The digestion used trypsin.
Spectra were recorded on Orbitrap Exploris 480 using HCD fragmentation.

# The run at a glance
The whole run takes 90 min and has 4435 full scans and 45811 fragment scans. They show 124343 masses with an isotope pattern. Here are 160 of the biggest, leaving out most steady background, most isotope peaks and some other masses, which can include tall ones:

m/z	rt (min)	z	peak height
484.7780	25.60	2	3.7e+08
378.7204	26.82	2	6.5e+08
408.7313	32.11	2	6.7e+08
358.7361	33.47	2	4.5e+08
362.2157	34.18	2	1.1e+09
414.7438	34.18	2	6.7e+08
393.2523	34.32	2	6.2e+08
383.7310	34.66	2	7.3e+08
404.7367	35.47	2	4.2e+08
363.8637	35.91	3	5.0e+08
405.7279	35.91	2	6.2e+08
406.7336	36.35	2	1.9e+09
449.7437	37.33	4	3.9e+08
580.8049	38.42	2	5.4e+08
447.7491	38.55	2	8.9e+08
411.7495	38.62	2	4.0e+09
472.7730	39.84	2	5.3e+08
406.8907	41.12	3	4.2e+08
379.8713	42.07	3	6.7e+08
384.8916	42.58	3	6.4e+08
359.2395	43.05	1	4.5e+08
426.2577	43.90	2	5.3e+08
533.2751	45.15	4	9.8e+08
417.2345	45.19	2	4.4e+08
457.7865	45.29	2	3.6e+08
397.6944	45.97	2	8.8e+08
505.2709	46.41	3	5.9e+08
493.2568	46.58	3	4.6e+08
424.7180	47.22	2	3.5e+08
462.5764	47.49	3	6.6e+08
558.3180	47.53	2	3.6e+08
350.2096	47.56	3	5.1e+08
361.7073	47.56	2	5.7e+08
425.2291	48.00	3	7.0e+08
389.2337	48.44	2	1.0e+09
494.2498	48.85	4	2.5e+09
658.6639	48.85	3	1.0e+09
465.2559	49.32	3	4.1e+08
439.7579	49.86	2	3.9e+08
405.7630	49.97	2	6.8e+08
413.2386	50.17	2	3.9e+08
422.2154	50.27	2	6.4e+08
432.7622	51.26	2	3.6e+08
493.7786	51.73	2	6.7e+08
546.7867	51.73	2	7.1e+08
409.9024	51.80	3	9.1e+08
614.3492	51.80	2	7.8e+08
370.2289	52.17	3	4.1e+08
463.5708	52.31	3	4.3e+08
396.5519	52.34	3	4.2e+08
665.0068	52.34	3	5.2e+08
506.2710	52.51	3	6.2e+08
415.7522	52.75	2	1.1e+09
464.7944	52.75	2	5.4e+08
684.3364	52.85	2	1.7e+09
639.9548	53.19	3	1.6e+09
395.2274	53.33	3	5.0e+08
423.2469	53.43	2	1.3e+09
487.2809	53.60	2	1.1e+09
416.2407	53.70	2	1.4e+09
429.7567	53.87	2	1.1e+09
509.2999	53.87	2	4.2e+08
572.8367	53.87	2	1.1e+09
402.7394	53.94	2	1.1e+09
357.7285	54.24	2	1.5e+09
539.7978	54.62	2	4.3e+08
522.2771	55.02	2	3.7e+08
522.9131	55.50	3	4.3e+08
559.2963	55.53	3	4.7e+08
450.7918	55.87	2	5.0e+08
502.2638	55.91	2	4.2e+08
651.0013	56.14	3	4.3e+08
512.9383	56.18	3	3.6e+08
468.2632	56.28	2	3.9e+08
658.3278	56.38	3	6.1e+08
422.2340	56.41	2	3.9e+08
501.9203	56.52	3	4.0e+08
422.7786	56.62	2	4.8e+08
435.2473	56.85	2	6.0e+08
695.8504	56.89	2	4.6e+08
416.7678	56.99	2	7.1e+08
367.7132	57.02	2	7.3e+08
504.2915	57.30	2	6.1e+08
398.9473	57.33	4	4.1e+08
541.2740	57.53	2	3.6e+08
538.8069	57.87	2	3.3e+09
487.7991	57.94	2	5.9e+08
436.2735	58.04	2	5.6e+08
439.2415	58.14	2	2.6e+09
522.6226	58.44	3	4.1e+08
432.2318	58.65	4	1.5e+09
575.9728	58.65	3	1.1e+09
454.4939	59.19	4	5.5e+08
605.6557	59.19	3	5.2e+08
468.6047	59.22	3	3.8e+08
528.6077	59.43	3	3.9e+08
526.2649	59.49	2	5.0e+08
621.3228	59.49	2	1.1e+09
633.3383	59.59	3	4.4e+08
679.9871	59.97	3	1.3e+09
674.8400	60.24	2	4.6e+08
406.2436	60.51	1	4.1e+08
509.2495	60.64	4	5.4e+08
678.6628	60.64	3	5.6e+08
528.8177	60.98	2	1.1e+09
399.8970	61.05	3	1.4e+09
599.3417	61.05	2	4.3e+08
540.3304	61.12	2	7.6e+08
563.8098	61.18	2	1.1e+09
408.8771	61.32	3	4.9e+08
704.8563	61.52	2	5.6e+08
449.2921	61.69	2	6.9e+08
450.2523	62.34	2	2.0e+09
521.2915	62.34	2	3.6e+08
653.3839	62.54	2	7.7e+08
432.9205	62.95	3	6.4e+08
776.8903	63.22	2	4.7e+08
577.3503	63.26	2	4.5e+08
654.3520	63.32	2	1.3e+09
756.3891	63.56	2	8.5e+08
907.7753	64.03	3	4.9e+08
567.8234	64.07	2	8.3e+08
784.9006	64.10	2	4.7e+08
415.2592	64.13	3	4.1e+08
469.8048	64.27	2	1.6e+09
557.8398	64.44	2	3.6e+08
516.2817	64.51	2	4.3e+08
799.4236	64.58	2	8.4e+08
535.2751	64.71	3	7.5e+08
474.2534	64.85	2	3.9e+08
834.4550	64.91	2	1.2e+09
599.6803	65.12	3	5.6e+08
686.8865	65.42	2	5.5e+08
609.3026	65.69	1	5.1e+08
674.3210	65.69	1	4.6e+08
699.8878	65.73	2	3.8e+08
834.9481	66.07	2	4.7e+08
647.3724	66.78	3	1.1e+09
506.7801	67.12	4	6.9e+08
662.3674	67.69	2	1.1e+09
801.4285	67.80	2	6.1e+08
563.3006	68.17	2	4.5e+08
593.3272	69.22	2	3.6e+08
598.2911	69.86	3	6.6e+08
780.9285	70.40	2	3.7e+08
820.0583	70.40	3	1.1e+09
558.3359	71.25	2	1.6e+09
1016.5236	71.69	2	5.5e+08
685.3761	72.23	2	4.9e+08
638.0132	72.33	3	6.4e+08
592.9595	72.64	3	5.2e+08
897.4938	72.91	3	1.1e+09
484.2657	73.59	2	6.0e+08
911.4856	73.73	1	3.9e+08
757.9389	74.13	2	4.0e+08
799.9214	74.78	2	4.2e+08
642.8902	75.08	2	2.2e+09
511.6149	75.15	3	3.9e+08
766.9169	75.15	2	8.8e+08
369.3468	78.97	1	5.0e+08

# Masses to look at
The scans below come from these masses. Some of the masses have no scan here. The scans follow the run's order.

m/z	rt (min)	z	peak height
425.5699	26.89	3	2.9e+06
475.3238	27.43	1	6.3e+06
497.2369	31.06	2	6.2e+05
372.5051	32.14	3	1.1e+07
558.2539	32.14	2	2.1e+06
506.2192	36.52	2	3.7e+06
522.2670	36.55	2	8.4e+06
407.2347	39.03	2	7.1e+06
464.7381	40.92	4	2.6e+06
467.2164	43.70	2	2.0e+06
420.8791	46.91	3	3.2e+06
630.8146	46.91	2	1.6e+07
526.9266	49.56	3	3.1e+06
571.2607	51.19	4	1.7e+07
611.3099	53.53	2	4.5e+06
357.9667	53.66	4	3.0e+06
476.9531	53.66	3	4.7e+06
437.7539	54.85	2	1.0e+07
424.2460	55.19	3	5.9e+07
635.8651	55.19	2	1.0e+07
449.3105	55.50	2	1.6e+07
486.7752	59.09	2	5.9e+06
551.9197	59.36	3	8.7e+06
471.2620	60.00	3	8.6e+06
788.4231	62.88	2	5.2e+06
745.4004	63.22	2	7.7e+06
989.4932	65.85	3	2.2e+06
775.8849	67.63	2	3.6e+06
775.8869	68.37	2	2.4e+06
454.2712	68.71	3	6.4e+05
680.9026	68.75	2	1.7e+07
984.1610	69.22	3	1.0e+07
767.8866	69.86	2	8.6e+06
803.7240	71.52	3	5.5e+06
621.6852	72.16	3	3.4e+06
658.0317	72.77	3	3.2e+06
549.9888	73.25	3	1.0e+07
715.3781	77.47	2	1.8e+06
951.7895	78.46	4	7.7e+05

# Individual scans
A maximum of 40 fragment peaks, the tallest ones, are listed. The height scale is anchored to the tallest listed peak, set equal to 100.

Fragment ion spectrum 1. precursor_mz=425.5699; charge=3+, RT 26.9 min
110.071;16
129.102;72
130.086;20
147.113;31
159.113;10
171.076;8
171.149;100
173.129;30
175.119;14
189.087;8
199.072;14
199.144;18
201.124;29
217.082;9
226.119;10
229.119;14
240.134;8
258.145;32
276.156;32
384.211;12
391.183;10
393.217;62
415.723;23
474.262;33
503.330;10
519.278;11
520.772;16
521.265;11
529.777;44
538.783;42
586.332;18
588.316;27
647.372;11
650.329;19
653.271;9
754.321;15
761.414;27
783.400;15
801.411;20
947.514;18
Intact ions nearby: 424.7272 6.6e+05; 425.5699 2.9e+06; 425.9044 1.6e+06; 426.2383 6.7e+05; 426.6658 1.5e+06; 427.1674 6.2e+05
Ranking:
  VVESVNKKDEK (almost certain)
Annotation: a2 171.149 | y1-H2O 129.102 | y9-H2O++ 529.777 | y9++ 538.783 | y8++ 474.262 | y2-H2O 258.145 | y2 276.156 | y1 147.113 | internal-VE-CO 201.124 | y10++ 588.316 | y6 761.414 | y1-NH3 130.086 | b2 199.144 | y8 947.514 | internal-VE 229.119 | internal-ES-H2O 199.072 | y4 519.278 | y5 647.372 | y3 391.183 | internal-ES 217.082 | internal-ES-CO 189.087

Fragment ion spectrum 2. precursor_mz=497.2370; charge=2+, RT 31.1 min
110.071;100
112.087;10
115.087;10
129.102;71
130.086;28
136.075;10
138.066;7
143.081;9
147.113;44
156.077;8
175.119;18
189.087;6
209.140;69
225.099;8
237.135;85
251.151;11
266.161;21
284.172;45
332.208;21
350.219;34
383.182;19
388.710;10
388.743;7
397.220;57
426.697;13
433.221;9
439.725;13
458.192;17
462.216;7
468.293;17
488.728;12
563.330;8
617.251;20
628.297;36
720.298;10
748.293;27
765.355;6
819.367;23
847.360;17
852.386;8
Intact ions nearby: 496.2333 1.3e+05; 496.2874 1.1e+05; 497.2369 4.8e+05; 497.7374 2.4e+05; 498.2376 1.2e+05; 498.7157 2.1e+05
Ranking:
  DTDREMVK (more likely than not)
Annotation: y1-H2O 129.102 | y1 147.113 | y1-NH3 130.086 | b6 748.293 | a7 819.367 | b5 617.251 | b7 847.360 | y7++ 439.725 | precursor-NH3++ 488.728 | a6 720.298 | imm. R-NH3 112.087 | a2 189.087

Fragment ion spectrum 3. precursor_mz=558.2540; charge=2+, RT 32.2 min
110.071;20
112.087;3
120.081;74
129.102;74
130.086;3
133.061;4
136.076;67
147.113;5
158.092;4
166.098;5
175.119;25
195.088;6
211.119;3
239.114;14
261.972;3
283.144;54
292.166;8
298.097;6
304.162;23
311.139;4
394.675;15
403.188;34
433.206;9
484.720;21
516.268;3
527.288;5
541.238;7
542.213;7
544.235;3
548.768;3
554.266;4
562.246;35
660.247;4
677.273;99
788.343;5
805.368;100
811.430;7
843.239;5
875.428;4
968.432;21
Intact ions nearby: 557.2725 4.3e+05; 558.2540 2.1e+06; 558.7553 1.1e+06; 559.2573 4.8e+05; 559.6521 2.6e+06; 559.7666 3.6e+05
Ranking:
  FYKDEEER (almost certain)
Annotation: y6 805.368 | y5 677.273 | imm. F 120.081 | imm. Y 136.076 | a2 283.144 | y4 562.246 | y6++ 403.188 | y1 175.119 | y2 304.162 | y7 968.432 | y7++ 484.720 | y6-NH3++ 394.675 | y3 433.206 | internal-YK 292.166 | y6-NH3 788.343 | b4 554.266 | b2 311.139 | y1-NH3 158.092 | y5-NH3 660.247 | y4-H2O 544.235 | imm. R-NH3 112.087

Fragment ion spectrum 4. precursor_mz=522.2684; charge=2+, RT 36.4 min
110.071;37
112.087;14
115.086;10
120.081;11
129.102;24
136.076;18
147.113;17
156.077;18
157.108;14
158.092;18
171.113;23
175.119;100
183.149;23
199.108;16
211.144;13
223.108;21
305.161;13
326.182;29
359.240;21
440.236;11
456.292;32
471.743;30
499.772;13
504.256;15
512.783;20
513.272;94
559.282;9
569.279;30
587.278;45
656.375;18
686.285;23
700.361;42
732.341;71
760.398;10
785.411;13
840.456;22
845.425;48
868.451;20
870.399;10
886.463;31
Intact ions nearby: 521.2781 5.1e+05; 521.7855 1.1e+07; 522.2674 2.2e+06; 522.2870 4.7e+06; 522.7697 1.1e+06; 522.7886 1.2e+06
Ranking:
  TPLYEQHR (almost certain)
Annotation: y1 175.119 | y5 732.341 | y6 845.425 | imm. H 110.071 | y7++ 471.743 | y4 569.279 | a2 171.113 | y1-NH3 158.092 | imm. Y 136.076 | b2 199.108 | imm. R-NH3 112.087 | y1-H2O 157.108 | y3 440.236

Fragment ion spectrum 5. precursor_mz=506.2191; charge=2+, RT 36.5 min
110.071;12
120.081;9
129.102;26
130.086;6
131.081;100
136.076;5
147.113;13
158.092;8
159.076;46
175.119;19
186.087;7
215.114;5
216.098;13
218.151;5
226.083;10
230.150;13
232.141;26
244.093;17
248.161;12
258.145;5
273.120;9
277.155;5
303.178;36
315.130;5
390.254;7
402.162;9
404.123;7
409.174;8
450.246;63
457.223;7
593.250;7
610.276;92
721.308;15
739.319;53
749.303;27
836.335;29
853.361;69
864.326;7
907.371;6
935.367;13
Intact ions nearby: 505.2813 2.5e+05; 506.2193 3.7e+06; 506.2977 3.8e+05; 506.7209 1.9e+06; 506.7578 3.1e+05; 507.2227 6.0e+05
Ranking:
  SANEC[+57.0215]FAGR (almost certain)
Annotation: a2 131.081 | y5 610.276 | y7 853.361 | y4 450.246 | y6 739.319 | b2 159.076 | y3 303.178 | y7-NH3 836.335 | y2 232.141 | y1 175.119 | internal-NE 244.093 | y6-H2O 721.308 | internal-NE-CO 216.098 | internal-NE-H2O 226.083 | b3 273.120 | imm. F 120.081 | b4 402.162 | y1-NH3 158.092 | internal-NEC[+57.0215] 404.123 | internal-AN 186.087 | y5-NH3 593.250 | y8-NH3 907.371 | internal-ANE 315.130 | y2-NH3 215.114

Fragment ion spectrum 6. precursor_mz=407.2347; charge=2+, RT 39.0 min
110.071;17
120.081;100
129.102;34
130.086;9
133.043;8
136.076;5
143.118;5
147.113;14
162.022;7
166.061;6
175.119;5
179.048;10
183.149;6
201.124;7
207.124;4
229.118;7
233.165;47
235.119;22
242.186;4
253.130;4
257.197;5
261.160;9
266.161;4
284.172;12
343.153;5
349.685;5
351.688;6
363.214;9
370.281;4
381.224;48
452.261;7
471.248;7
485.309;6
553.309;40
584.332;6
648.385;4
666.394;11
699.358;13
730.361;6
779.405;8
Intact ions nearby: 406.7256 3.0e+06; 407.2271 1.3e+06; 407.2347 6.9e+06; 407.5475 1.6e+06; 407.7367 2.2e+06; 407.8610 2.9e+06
Ranking:
  FLTHAPK (highly likely)
  FLTAHPK (less likely)
Annotation, taking the likeliest candidate: imm. F 120.081 | a2 233.165 | y5 553.309 | y1-H2O 129.102 | imm. H 110.071 | y1 147.113 | y6 666.394 | b2 261.160 | y1-NH3 130.086 | y4 452.261 | y6-H2O 648.385

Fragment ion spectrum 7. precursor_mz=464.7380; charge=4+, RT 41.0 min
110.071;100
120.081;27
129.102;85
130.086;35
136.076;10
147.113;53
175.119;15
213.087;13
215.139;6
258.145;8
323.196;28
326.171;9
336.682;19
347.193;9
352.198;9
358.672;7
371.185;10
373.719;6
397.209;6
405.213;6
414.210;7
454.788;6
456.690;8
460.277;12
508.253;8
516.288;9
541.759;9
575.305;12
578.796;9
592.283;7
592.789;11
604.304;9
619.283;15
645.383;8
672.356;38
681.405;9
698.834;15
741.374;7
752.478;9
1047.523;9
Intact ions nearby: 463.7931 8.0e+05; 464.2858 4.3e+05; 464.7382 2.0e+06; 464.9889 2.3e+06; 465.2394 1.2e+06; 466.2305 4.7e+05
Ranking:
  GKRPSFTDSAHPDIAEK (almost certain)
Annotation: imm. H 110.071 | y1-H2O 129.102 | y1 147.113 | y6 672.356 | y1-NH3 130.086 | imm. F 120.081 | y6++ 336.682 | b13++ 698.834 | internal-PD 213.087 | y5 575.305 | y4 460.277 | b11++ 592.789 | y10++ 541.759 | y3 347.193 | b10 1047.523 | internal-PDI 326.171 | y2-H2O 258.145 | y11++ 592.283 | y7++ 405.213 | internal-PDIA 397.209

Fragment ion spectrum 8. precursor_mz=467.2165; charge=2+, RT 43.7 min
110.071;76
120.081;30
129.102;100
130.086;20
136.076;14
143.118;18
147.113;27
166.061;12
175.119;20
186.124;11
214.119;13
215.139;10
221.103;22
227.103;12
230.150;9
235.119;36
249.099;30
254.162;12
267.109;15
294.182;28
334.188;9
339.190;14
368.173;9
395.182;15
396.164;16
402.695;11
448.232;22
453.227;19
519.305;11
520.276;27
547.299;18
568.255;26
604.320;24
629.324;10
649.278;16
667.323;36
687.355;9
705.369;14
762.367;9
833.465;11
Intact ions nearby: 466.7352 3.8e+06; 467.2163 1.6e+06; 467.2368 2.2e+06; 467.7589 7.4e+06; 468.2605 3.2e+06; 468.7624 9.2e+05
Ranking:
  EHVDMFR (almost certain)
Annotation: imm. H 110.071 | y5 667.323 | imm. F 120.081 | b2-H2O 249.099 | y4 568.255 | y1 175.119 | y3 453.227 | b2 267.109 | y6++ 402.695

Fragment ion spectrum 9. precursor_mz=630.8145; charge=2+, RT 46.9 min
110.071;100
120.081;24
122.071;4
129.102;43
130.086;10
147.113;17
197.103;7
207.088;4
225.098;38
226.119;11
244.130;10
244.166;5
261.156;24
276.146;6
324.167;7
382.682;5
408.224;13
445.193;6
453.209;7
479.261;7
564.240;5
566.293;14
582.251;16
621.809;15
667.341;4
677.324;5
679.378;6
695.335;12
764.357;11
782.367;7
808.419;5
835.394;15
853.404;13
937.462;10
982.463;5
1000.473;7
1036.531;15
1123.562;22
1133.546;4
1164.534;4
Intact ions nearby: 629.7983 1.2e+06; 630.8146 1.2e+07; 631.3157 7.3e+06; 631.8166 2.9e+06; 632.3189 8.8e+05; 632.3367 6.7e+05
Ranking:
  HSVEEISAFNK (almost certain)
Annotation: imm. H 110.071 | y1-H2O 129.102 | b2 225.098 | y2 261.156 | imm. F 120.081 | y10 1123.562 | y1 147.113 | b5 582.251 | precursor-H2O++ 621.809 | b8-H2O 835.394 | y9 1036.531 | y5 566.293 | y3 408.224 | b8 853.404 | b6 695.335 | b7-H2O 764.357 | y1-NH3 130.086 | y2-NH3 244.130 | y8 937.462 | y4 479.261 | a2 197.103 | b7 782.367 | b4 453.209 | b9 1000.473 | b3 324.167 | internal-SVEE 445.193 | y6 679.378 | b7-H2O++ 382.682 | b6-H2O 677.324 | y7 808.419 | b9-H2O 982.463 | b5-H2O 564.240 | a6 667.341 | b2-H2O 207.088

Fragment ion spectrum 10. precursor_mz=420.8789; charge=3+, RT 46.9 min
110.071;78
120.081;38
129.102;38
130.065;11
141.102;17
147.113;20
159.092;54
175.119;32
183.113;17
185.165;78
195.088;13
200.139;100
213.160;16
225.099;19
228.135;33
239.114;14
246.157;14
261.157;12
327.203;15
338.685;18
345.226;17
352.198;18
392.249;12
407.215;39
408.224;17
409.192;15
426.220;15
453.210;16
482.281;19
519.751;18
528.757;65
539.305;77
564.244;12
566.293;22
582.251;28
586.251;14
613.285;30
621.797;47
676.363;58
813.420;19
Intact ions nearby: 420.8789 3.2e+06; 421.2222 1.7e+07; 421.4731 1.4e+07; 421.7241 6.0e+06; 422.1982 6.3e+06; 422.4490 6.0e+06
The same neutral mass as scan 9, at another charge and at about the same time. Shared peaks include that scan's b2, b4, b5, y1, y2, y3 and y5.
Ranking:
  HSVEEISAFNK (almost certain)
Annotation: imm. H 110.071 | imm. F 120.081 | y1-H2O 129.102 | b5 582.251 | y5 566.293 | y1 147.113 | b2 225.099 | y3 408.224 | b4 453.210 | y2 261.157 | b5-H2O 564.244
Looks chimeric with: VINIWGADHHGHVAR (4+), giving y1 175.119 | b2 213.160 | y2 246.157 | b3 327.203 | y3 345.226 | y4 482.281 | y5 539.305 | y6 676.363 | y7 813.420

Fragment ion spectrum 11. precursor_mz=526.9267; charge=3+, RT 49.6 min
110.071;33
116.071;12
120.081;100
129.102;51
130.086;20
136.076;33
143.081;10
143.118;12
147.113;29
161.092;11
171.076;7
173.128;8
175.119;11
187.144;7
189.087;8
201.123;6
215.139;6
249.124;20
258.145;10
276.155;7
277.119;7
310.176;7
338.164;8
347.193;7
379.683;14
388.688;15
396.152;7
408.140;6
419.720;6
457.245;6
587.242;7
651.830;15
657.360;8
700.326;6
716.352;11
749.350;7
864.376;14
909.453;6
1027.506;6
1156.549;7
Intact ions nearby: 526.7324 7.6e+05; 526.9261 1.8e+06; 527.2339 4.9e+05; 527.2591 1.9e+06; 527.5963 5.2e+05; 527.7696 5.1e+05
Ranking:
  FEEELDRAEIAEK (highly likely)
Annotation: imm. F 120.081 | y1-H2O 129.102 | y1 147.113 | a2 249.124 | y1-NH3 130.086 | y11++ 651.830 | y12++ 716.352 | y2-H2O 258.145 | b2 277.119 | y3 347.193 | y2 276.155 | y8-H2O++ 457.245

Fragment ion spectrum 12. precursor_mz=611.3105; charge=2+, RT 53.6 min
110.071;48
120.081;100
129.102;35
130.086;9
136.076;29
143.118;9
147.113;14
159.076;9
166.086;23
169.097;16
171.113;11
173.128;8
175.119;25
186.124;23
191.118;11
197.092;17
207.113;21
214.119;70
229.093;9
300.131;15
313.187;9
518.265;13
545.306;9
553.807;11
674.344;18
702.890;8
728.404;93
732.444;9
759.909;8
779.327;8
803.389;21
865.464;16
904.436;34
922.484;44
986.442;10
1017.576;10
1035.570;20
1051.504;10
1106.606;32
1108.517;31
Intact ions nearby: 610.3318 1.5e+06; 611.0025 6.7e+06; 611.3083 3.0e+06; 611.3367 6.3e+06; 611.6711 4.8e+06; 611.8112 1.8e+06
Ranking:
  IGFTEEEQLR (almost certain)
Annotation: imm. F 120.081 | y7 904.436 | y9 1108.517 | y1 175.119 | y6 803.389 | y5 674.344 | b2 171.113 | y8 1051.504 | y4 545.306 | a2 143.118
Looks chimeric with: VNVNGGAIALGHPIGASGAR (3+), giving b2 214.119 | b3 313.187 | y6 518.265 | y8 728.404 | y9 865.464 | y10 922.484 | y11 1035.570 | y12 1106.606

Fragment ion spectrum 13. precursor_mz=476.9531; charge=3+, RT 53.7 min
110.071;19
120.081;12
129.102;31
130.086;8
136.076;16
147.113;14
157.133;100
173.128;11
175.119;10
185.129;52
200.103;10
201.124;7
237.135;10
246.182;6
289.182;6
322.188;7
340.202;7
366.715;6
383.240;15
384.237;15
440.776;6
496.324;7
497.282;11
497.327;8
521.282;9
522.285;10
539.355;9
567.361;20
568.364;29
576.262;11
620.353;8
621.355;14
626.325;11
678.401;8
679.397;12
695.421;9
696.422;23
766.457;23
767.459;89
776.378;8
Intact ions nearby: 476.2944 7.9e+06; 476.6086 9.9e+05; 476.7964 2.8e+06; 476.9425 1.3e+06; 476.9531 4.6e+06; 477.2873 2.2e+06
Ranking:
  RIHIGLIEGPAPR (highly likely)
Annotation: imm. H 110.071 | y6 626.325 | y5 497.282 | y1 175.119 | b5++ 289.182

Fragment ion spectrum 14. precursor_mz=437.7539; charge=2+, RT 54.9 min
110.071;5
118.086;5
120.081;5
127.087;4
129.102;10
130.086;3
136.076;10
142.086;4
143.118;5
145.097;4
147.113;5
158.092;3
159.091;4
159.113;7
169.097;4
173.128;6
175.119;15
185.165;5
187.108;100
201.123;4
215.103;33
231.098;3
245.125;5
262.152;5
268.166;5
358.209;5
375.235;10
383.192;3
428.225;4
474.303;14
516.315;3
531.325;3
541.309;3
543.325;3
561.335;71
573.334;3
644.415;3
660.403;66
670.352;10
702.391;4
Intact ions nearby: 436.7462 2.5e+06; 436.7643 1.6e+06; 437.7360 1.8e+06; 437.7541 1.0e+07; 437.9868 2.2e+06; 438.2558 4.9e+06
Ranking:
  DVVSVLSR (almost certain)
Annotation: a2 187.108 | y5 561.335 | y6 660.403 | b2 215.103 | y1 175.119 | y4 474.303 | y3 375.235 | internal-LS-CO 173.128 | y2-NH3 245.125 | y2 262.152 | y3-NH3 358.209 | internal-LS 201.123 | y5-H2O 543.325 | y1-NH3 158.092 | b4-H2O 383.192

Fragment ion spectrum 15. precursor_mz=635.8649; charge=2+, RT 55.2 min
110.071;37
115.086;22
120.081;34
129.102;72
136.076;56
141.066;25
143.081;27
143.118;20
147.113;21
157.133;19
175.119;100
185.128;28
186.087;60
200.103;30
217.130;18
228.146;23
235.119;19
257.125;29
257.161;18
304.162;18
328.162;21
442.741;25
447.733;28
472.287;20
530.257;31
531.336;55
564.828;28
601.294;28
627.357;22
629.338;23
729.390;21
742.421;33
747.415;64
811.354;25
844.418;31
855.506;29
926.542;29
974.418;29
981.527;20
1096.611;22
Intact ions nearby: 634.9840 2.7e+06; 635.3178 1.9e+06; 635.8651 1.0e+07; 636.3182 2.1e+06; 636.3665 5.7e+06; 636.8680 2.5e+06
Ranking:
  AAGQALLDSLRR (highly likely)
Annotation: y1 175.119 | y4 531.336 | y6-NH3 742.421 | b3 200.103 | internal-AGQ 257.125 | y7-NH3 855.506 | y8-NH3 926.542 | y10++ 564.828 | b2 143.081 | y5-NH3 629.338 | precursor-NH3++ 627.357 | a2 115.086 | b11 1096.611 | b4 328.162 | y8++ 472.287

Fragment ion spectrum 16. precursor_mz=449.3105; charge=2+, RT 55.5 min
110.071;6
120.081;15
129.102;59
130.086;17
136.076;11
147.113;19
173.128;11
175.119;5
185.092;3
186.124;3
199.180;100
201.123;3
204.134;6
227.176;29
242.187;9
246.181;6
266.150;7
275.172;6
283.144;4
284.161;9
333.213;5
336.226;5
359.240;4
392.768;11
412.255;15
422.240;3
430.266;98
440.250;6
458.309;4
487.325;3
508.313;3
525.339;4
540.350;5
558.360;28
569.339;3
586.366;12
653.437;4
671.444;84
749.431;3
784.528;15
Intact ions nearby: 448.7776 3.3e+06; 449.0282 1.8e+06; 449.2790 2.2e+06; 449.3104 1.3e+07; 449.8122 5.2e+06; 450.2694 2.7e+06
Ranking:
  LILKPSVK (almost certain)
Annotation: a2 199.180 | y4 430.266 | y6 671.444 | y1-H2O 129.102 | b2 227.176 | y5 558.360 | y1 147.113 | y1-NH3 130.086 | y7 784.528 | y4-H2O 412.255 | y7++ 392.768 | internal-LK 242.187 | internal-PSV 284.161 | internal-PSV-H2O 266.150 | y2 246.181 | y6++ 336.226 | y3 333.213 | y5-H2O 540.350 | y6-H2O 653.437 | internal-PS 185.092

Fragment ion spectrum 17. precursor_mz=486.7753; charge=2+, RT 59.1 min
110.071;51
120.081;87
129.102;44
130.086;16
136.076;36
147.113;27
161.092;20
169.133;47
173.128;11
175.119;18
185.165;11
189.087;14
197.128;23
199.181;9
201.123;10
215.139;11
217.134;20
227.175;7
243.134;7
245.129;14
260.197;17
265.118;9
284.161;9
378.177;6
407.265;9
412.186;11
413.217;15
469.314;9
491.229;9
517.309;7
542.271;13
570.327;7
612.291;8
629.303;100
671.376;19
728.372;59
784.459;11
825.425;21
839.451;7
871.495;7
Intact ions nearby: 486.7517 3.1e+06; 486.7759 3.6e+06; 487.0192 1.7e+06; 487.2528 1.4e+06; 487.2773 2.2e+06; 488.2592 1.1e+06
Ranking:
  TSITYFIK (almost certain)
Annotation: imm. F 120.081 | y1-H2O 129.102 | imm. Y 136.076 | y1 147.113 | a2 161.092 | y5 671.376 | y2 260.197 | y1-NH3 130.086 | b2 189.087 | internal-TYF 412.186 | y6 784.459 | b3-H2O 284.161 | y3 407.265 | y4 570.327 | y7 871.495
Looks chimeric with: FPVSFYGR (2+), giving y1 175.119 | b2 245.129 | y4 542.271 | y5 629.303 | y6 728.372 | y7 825.425

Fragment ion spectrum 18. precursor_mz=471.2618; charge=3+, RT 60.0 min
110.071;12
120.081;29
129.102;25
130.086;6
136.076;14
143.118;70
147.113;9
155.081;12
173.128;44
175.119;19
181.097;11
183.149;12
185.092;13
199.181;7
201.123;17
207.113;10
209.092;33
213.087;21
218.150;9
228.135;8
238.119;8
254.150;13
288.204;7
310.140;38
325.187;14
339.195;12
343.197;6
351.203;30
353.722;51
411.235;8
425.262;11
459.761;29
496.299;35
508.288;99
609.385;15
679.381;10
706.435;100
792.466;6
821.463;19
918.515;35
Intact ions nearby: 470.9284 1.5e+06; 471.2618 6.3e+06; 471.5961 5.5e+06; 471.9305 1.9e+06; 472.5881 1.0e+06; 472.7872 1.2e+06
Ranking:
  EPGLPPDPLAHLR (almost certain)
Annotation: y6 706.435 | y9++ 508.288 | y6++ 353.722 | internal-PPD 310.140 | y4 496.299 | y8 918.515 | b2-H2O 209.092 | y8++ 459.761 | internal-PD 213.087 | y7 821.463 | y1 175.119 | y5 609.385 | internal-PD-CO 185.092 | imm. H 110.071 | internal-PG 155.081 | y3 425.262 | y7++ 411.235 | y2 288.204

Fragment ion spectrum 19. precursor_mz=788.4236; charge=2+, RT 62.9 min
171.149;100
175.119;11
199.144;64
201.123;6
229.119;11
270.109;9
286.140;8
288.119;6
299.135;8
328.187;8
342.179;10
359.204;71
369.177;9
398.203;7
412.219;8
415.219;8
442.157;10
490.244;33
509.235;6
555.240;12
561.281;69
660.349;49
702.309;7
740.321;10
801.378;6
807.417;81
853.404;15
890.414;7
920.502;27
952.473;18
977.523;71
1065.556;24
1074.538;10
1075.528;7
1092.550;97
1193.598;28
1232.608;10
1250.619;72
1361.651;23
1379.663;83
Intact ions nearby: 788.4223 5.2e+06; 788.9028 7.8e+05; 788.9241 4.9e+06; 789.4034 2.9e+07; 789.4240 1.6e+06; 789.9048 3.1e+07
Ranking:
  VPSNILVISDEAYR (highly likely)
Annotation: y9 1065.556 | y8 952.473 | y7 853.404 | y1 175.119 | y6 740.321 | b4 398.203

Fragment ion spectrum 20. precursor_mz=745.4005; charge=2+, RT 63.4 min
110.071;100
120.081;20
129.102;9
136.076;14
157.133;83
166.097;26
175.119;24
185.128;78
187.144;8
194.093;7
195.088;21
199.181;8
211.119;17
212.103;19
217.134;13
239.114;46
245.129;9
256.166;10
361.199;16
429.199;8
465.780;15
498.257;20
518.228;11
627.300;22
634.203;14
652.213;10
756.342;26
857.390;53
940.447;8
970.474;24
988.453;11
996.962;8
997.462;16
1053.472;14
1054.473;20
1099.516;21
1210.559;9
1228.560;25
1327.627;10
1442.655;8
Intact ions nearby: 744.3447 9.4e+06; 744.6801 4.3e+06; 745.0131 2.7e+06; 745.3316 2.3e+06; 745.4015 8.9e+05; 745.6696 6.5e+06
Ranking:
  LLTETMANAVLEGK (about even)
Annotation: y1-H2O 129.102 | a2 199.181

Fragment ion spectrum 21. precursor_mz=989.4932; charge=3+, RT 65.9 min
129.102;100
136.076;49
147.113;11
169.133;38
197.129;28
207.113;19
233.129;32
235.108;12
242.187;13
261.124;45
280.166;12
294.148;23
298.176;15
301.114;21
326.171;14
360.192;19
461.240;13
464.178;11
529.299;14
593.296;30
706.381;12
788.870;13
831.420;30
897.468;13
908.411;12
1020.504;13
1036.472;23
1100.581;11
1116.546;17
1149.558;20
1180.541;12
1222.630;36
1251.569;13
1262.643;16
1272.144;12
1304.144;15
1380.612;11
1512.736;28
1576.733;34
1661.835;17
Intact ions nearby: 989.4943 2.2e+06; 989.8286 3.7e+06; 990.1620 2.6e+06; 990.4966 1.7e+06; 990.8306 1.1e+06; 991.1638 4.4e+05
Ranking:
  YPVTFQGDQILKPVEAC[+57.0215]GQEIGLEM[+15.9949]K (almost certain)
Annotation: y1-H2O 129.102 | imm. Y 136.076 | b2 261.124 | internal-PV-CO 169.133 | y14 1576.733 | a2 233.129 | y5 593.296 | y14-CH4SO 1512.736 | internal-PV 197.129 | y2 294.148 | b9 1036.472 | internal-QGD 301.114 | b10 1149.558 | b3 360.192 | b11 1262.643 | y23++ 1304.144 | internal-PVT 298.176 | internal-PVE 326.171 | y5-CH4SO 529.299 | internal-LK 242.187 | y14++ 788.870 | y11 1251.569 | b4 461.240 | y9 1020.504 | y10 1180.541 | y6 706.381 | b8 908.411 | y23-CH4SO++ 1272.144 | internal-PVT-H2O 280.166 | y1 147.113 | y12 1380.612

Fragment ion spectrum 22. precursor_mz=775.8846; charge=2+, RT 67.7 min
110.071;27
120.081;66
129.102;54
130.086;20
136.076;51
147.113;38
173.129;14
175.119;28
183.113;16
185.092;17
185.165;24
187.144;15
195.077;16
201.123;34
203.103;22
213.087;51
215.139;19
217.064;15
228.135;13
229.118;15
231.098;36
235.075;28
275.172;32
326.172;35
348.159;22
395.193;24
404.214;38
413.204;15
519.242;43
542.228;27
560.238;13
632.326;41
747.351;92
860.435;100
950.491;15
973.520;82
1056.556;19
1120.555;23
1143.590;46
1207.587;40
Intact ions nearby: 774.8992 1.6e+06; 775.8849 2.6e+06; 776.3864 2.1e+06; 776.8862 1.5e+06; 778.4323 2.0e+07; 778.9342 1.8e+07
Ranking:
  ETLSM[+15.9949]LLDIDEGAK (almost certain)
Annotation: y8 860.435 | y7 747.351 | y9 973.520 | y1-H2O 129.102 | b2-H2O 213.087 | y11-CH4SO 1143.590 | y5 519.242 | y6 632.326 | y11 1207.587 | y1 147.113 | y4 404.214 | b2 231.098 | b3-H2O 326.172 | y2-NH3 201.123 | y3 275.172 | internal-SM[+15.9949] 235.075 | y10 1120.555 | internal-LSM[+15.9949] 348.159 | a2 203.103 | y1-NH3 130.086 | internal-TL 215.139 | y10-CH4SO 1056.556 | b4-H2O 413.204 | internal-TL-CO 187.144 | internal-LD 229.118 | internal-SM[+15.9949]-H2O 217.064 | b5-H2O 560.238

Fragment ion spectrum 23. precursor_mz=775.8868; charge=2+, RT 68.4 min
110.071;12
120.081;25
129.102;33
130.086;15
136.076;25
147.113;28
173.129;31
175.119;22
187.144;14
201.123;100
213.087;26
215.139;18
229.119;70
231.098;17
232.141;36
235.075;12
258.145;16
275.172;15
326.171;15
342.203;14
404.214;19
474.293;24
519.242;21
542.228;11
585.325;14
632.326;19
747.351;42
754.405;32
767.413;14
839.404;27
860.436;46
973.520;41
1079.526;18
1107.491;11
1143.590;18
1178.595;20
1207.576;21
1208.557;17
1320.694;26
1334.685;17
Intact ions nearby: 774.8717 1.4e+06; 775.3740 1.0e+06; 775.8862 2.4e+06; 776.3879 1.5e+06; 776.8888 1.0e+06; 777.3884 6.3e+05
The same precursor as scan 22. Shared peaks include that scan's y1, y3, y4, y5, y6, y7, y8 and y9.
Ranking:
  ETLSM[+15.9949]LLDIDEGAK (almost certain)
Annotation: y2-NH3 201.123 | internal-LD 229.119 | y8 860.436 | y7 747.351 | y9 973.520 | y1-H2O 129.102 | y1 147.113 | b2-H2O 213.087 | y5 519.242 | y6 632.326 | y4 404.214 | y11-CH4SO 1143.590 | internal-TL 215.139 | b2 231.098 | y3-NH3 258.145 | b3-H2O 326.171 | y3 275.172 | y1-NH3 130.086 | internal-TL-CO 187.144 | internal-LLD 342.203 | internal-SM[+15.9949] 235.075

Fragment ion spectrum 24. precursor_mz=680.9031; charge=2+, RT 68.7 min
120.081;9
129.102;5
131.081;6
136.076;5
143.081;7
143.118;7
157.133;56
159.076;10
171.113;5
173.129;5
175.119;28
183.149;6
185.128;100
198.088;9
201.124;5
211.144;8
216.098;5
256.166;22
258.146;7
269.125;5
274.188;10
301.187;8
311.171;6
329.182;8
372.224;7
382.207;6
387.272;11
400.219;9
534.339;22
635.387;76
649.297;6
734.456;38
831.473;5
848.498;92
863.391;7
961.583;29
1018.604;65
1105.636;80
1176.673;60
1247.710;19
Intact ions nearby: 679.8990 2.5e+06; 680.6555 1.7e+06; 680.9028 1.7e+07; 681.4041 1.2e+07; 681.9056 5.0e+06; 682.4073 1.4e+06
Ranking:
  LAASGLNVTFLVR (almost certain)
Annotation: b2 185.128 | y7 848.498 | y10 1105.636 | y5 635.387 | y9 1018.604 | y11 1176.673 | a2 157.133 | y6 734.456 | y8 961.583 | y1 175.119 | y4 534.339 | b3 256.166 | y12 1247.710 | y3 387.272 | internal-AS 159.076 | y2 274.188 | internal-ASG-H2O 198.088 | imm. F 120.081 | b5 400.219 | internal-ASGL 329.182 | a5 372.224 | internal-GL-CO 143.118 | internal-AA 143.081 | internal-SGL 258.146 | internal-AS-CO 131.081 | b5-H2O 382.207 | y7-NH3 831.473 | internal-VT 201.124 | internal-ASG 216.098 | internal-GL 171.113 | internal-VT-CO 173.129

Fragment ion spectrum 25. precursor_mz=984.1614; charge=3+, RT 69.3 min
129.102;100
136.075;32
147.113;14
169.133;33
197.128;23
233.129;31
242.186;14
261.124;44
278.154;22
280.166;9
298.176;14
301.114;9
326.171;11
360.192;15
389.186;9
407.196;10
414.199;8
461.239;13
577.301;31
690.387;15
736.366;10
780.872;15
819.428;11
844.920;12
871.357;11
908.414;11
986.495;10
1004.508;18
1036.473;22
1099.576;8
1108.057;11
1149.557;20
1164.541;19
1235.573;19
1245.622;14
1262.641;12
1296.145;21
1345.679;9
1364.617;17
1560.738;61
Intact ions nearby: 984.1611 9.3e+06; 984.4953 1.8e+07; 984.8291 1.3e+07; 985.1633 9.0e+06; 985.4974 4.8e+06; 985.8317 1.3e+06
Against scan 21, the neutral mass is about 16.00 Da lighter. Recurring here: scan 21's b2, b3, b4, b8, b9, b10, b11 and y1. Moved by the same mass: that scan's y2 to 278.154, y5 to 577.301, y6 to 690.387, y9 to 1004.508, y10 to 1164.541.
Ranking:
  YPVTFQGDQILKPVEAC[+57.0215]GQEIGLEMK (almost certain)
Annotation: y1-H2O 129.102 | y14 1560.738 | b2 261.124 | internal-PV-CO 169.133 | imm. Y 136.075 | a2 233.129 | y5 577.301 | internal-PV 197.128 | y2 278.154 | b9 1036.473 | y23++ 1296.145 | b10 1149.557 | y11 1235.573 | y10 1164.541 | y9 1004.508 | y12 1364.617 | y14++ 780.872 | b3 360.192 | y6 690.387 | internal-LK 242.186 | internal-PVT 298.176 | y1 147.113 | y22++ 1245.622 | b4 461.239 | b11 1262.641 | y15++ 844.920 | b8 908.414 | y20++ 1108.057 | y7 819.428 | internal-PVE 326.171 | b6 736.366 | y9-H2O 986.495 | y3 407.196 | internal-PVT-H2O 280.166 | internal-QGD 301.114 | y3-H2O 389.186 | y24++ 1345.679 | internal-GDQI 414.199

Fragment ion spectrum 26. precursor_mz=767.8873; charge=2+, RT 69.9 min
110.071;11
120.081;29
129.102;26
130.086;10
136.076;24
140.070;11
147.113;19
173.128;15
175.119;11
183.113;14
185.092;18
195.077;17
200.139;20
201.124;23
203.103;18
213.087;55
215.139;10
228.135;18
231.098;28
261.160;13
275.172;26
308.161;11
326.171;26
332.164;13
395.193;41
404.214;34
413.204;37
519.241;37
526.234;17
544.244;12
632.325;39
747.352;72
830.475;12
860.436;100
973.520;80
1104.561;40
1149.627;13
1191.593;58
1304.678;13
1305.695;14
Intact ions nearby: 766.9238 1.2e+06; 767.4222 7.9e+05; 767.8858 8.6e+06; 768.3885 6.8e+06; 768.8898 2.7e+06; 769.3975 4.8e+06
Against scan 22, the neutral mass is about 15.99 Da lighter. Shared peaks include that scan's y1, y3, y4, y5, y6, y7, y8 and y9. Moved by the same mass: that scan's y10 to 1104.561, y11 to 1191.593.
Ranking:
  ETLSMLLDIDEGAK (almost certain)
Annotation: y8 860.436 | y9 973.520 | y7 747.352 | y11 1191.593 | b2-H2O 213.087 | y10 1104.561 | y6 632.325 | b4-H2O 413.204 | y5 519.241 | y4 404.214 | b2 231.098 | b3-H2O 326.171 | y3 275.172 | y1-H2O 129.102 | y2-NH3 201.124 | y2-H2O 200.139 | y1 147.113 | a2 203.103 | internal-LSM 332.164 | y12 1304.678 | b5-H2O 544.244 | y1-NH3 130.086 | internal-TL 215.139

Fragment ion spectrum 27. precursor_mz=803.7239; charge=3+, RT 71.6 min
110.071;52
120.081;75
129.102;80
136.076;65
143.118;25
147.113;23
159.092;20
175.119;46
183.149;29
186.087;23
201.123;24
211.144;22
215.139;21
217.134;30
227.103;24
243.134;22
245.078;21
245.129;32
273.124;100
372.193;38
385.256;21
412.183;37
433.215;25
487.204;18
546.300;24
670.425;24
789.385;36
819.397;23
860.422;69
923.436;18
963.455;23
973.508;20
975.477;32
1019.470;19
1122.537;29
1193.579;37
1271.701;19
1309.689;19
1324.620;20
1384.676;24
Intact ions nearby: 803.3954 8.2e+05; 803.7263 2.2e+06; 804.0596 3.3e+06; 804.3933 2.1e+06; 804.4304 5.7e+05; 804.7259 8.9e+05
Ranking:
  EDIEVYYIPANEIANELGNSR (almost certain)
Annotation: y8 860.422 | imm. Y 136.076 | y1 175.119 | internal-PANE 412.183 | b10 1193.579 | y7 789.385 | b9 1122.537 | y4 433.215 | y5 546.300 | y13 1384.676 | b2 245.078 | y9 973.508 | b4 487.204

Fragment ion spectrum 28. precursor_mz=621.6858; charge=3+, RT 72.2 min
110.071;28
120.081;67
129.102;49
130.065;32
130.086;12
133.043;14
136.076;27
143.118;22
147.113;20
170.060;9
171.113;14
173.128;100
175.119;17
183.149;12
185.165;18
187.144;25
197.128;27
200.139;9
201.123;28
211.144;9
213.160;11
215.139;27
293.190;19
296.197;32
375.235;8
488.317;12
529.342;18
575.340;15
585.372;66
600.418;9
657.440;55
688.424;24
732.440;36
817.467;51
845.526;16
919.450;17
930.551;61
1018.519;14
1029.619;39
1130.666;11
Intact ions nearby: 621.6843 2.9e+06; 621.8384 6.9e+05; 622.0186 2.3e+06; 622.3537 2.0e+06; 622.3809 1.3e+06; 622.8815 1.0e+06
Ranking:
  AKFDAETVGVIFPILSR (almost certain)
Annotation: imm. F 120.081 | y5 585.372 | y6 732.440 | y5++ 293.190 | y1 175.119 | b9 919.450 | y7 845.526 | b10 1018.519 | y4 488.317 | b2 200.139 | y3 375.235

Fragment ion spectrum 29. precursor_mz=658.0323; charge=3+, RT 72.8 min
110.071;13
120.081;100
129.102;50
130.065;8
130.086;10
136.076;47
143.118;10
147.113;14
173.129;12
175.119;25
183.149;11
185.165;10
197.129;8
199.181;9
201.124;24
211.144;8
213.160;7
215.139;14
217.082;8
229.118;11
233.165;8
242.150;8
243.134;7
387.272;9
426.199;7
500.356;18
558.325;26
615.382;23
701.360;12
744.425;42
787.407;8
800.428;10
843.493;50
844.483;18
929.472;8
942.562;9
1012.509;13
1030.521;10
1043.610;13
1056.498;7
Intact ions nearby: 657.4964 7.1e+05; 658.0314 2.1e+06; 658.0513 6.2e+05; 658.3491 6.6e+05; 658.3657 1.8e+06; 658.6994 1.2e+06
Ranking:
  KFPAEQVETVVEDIVIR (almost certain)
Annotation: imm. F 120.081 | y7 843.493 | y6 744.425 | y1 175.119 | internal-TV 201.124 | y5 615.382 | y4 500.356 | b9-H2O 1012.509 | y9 1043.610 | b6 701.360 | internal-TV-CO 173.129 | internal-VE 229.118 | b7 800.428 | internal-IV-CO 185.165 | b9 1030.521 | y3 387.272 | y8 942.562 | b8 929.472 | internal-IV 213.160 | internal-PAEQ 426.199

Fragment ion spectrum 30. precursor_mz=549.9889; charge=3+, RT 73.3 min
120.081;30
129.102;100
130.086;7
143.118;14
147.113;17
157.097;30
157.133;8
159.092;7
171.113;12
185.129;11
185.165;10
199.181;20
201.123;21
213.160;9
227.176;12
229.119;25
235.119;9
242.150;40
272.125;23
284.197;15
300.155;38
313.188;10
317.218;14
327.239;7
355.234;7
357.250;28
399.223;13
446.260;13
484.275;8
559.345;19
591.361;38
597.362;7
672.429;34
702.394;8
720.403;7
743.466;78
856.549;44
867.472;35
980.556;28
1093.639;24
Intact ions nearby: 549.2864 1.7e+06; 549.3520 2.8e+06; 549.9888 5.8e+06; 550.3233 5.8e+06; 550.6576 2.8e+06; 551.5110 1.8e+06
Ranking:
  GVDLAVLLFEPHPLK (almost certain)
Annotation: a2 129.102 | internal-DLA 300.155 | y5 591.361 | y7 867.472 | b2 157.097 | imm. F 120.081 | y3 357.250 | y8 980.556 | internal-DL 229.119 | y9 1093.639 | b3 272.125 | internal-DL-CO 201.123 | internal-LL-CO 199.181 | y1 147.113 | internal-LAV 284.197 | internal-AV-CO 143.118 | internal-VDLA 399.223 | internal-AV 171.113 | internal-LL 227.176 | internal-LA 185.129 | internal-VL-CO 185.165 | internal-PH 235.119 | internal-VL 213.160 | y6-H2O 702.394 | internal-LA-CO 157.133 | y6 720.403 | y1-NH3 130.086
Looks chimeric with: AGIIAILEGIK (2+), giving b3 242.150 | y3 317.218 | b4 355.234 | y4 446.260 | y5 559.345 | y6 672.429 | y7 743.466 | y8 856.549

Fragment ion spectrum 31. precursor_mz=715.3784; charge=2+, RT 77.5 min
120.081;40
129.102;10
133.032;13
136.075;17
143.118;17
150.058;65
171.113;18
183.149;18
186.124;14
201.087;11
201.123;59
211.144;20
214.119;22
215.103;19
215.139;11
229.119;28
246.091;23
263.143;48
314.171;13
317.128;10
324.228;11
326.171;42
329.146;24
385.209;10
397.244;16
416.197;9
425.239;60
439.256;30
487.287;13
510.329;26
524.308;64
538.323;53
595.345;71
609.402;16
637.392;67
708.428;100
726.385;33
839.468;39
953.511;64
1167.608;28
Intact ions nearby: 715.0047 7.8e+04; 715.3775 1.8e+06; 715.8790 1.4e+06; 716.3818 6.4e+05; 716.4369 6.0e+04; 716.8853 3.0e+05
Ranking:
  IPIDVVAMNVDLM (almost certain)
Annotation: b7 708.428 | internal-PIDVVA 595.345 | b6 637.392 | y1 150.058 | b9 953.511 | internal-PIDVV 524.308 | internal-PIDV 425.239 | internal-ID-CO 201.123 | b5 538.323 | y2 263.143 | internal-PID 326.171 | b8 839.468 | b4 439.256 | internal-ID 229.119 | b11 1167.608 | a5 510.329 | internal-NVD 329.146 | internal-MN 246.091 | internal-NV 214.119 | b2 211.144 | internal-DV 215.103 | internal-VA 171.113 | a2 183.149 | internal-VA-CO 143.118 | internal-NV-CO 186.124 | internal-DVV 314.171 | b3 324.228 | internal-AMN 317.128 | internal-DVVA 385.209 | internal-VAMN 416.197

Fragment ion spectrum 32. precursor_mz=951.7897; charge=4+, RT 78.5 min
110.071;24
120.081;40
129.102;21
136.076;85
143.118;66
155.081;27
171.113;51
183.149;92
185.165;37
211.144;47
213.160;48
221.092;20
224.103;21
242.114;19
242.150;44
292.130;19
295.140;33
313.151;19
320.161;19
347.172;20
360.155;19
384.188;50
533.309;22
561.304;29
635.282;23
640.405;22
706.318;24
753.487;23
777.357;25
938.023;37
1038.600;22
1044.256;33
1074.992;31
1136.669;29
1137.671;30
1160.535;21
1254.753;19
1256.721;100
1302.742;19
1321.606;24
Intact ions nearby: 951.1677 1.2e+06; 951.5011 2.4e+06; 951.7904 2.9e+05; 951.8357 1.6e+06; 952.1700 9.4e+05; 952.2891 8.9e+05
Ranking:
  GIAYGVIPGVSSVFAAAAAVKKEFTLPEVSQTLILTR (about even)
Annotation: y11 1256.721 | imm. Y 136.076 | a2 143.118 | b2 171.113 | b3 242.150 | imm. F 120.081 | y30+++ 1044.256 | b6 561.304 | a6 533.309 | internal-YGV 320.161 | y24++ 1302.742 | internal-AYG 292.130

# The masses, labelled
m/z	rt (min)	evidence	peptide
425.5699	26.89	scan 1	VVESVNKKDEK
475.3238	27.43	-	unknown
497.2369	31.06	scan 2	DTDREMVK (uncertain)
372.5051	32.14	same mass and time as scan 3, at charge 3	FYKDEEER
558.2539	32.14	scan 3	FYKDEEER
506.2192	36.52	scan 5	SANEC[+57.0215]FAGR
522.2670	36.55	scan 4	TPLYEQHR
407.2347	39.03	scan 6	FLTHAPK
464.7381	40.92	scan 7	GKRPSFTDSAHPDIAEK
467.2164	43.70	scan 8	EHVDMFR
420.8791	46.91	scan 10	HSVEEISAFNK
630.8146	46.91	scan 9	HSVEEISAFNK
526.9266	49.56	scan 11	FEEELDRAEIAEK
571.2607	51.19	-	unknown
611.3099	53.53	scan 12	IGFTEEEQLR
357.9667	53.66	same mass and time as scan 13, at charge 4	RIHIGLIEGPAPR
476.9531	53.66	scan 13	RIHIGLIEGPAPR
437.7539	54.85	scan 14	DVVSVLSR
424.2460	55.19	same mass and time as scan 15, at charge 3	AAGQALLDSLRR
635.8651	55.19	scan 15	AAGQALLDSLRR
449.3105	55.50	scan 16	LILKPSVK
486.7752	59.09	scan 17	TSITYFIK
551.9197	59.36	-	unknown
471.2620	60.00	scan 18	EPGLPPDPLAHLR
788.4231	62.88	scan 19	VPSNILVISDEAYR
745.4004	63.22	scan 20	LLTETMANAVLEGK (uncertain)
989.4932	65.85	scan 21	YPVTFQGDQILKPVEAC[+57.0215]GQEIGLEM[+15.9949]K
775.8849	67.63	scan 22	ETLSM[+15.9949]LLDIDEGAK
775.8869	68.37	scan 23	ETLSM[+15.9949]LLDIDEGAK
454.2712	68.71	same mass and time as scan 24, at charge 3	LAASGLNVTFLVR
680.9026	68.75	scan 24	LAASGLNVTFLVR
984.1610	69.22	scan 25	YPVTFQGDQILKPVEAC[+57.0215]GQEIGLEMK
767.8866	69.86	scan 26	ETLSMLLDIDEGAK
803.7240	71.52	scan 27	EDIEVYYIPANEIANELGNSR
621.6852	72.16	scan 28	AKFDAETVGVIFPILSR
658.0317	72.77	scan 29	KFPAEQVETVVEDIVIR
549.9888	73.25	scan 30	GVDLAVLLFEPHPLK
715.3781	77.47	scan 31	IPIDVVAMNVDLM
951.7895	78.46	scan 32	GIAYGVIPGVSSVFAAAAAVKKEFTLPEVSQTLILTR (uncertain)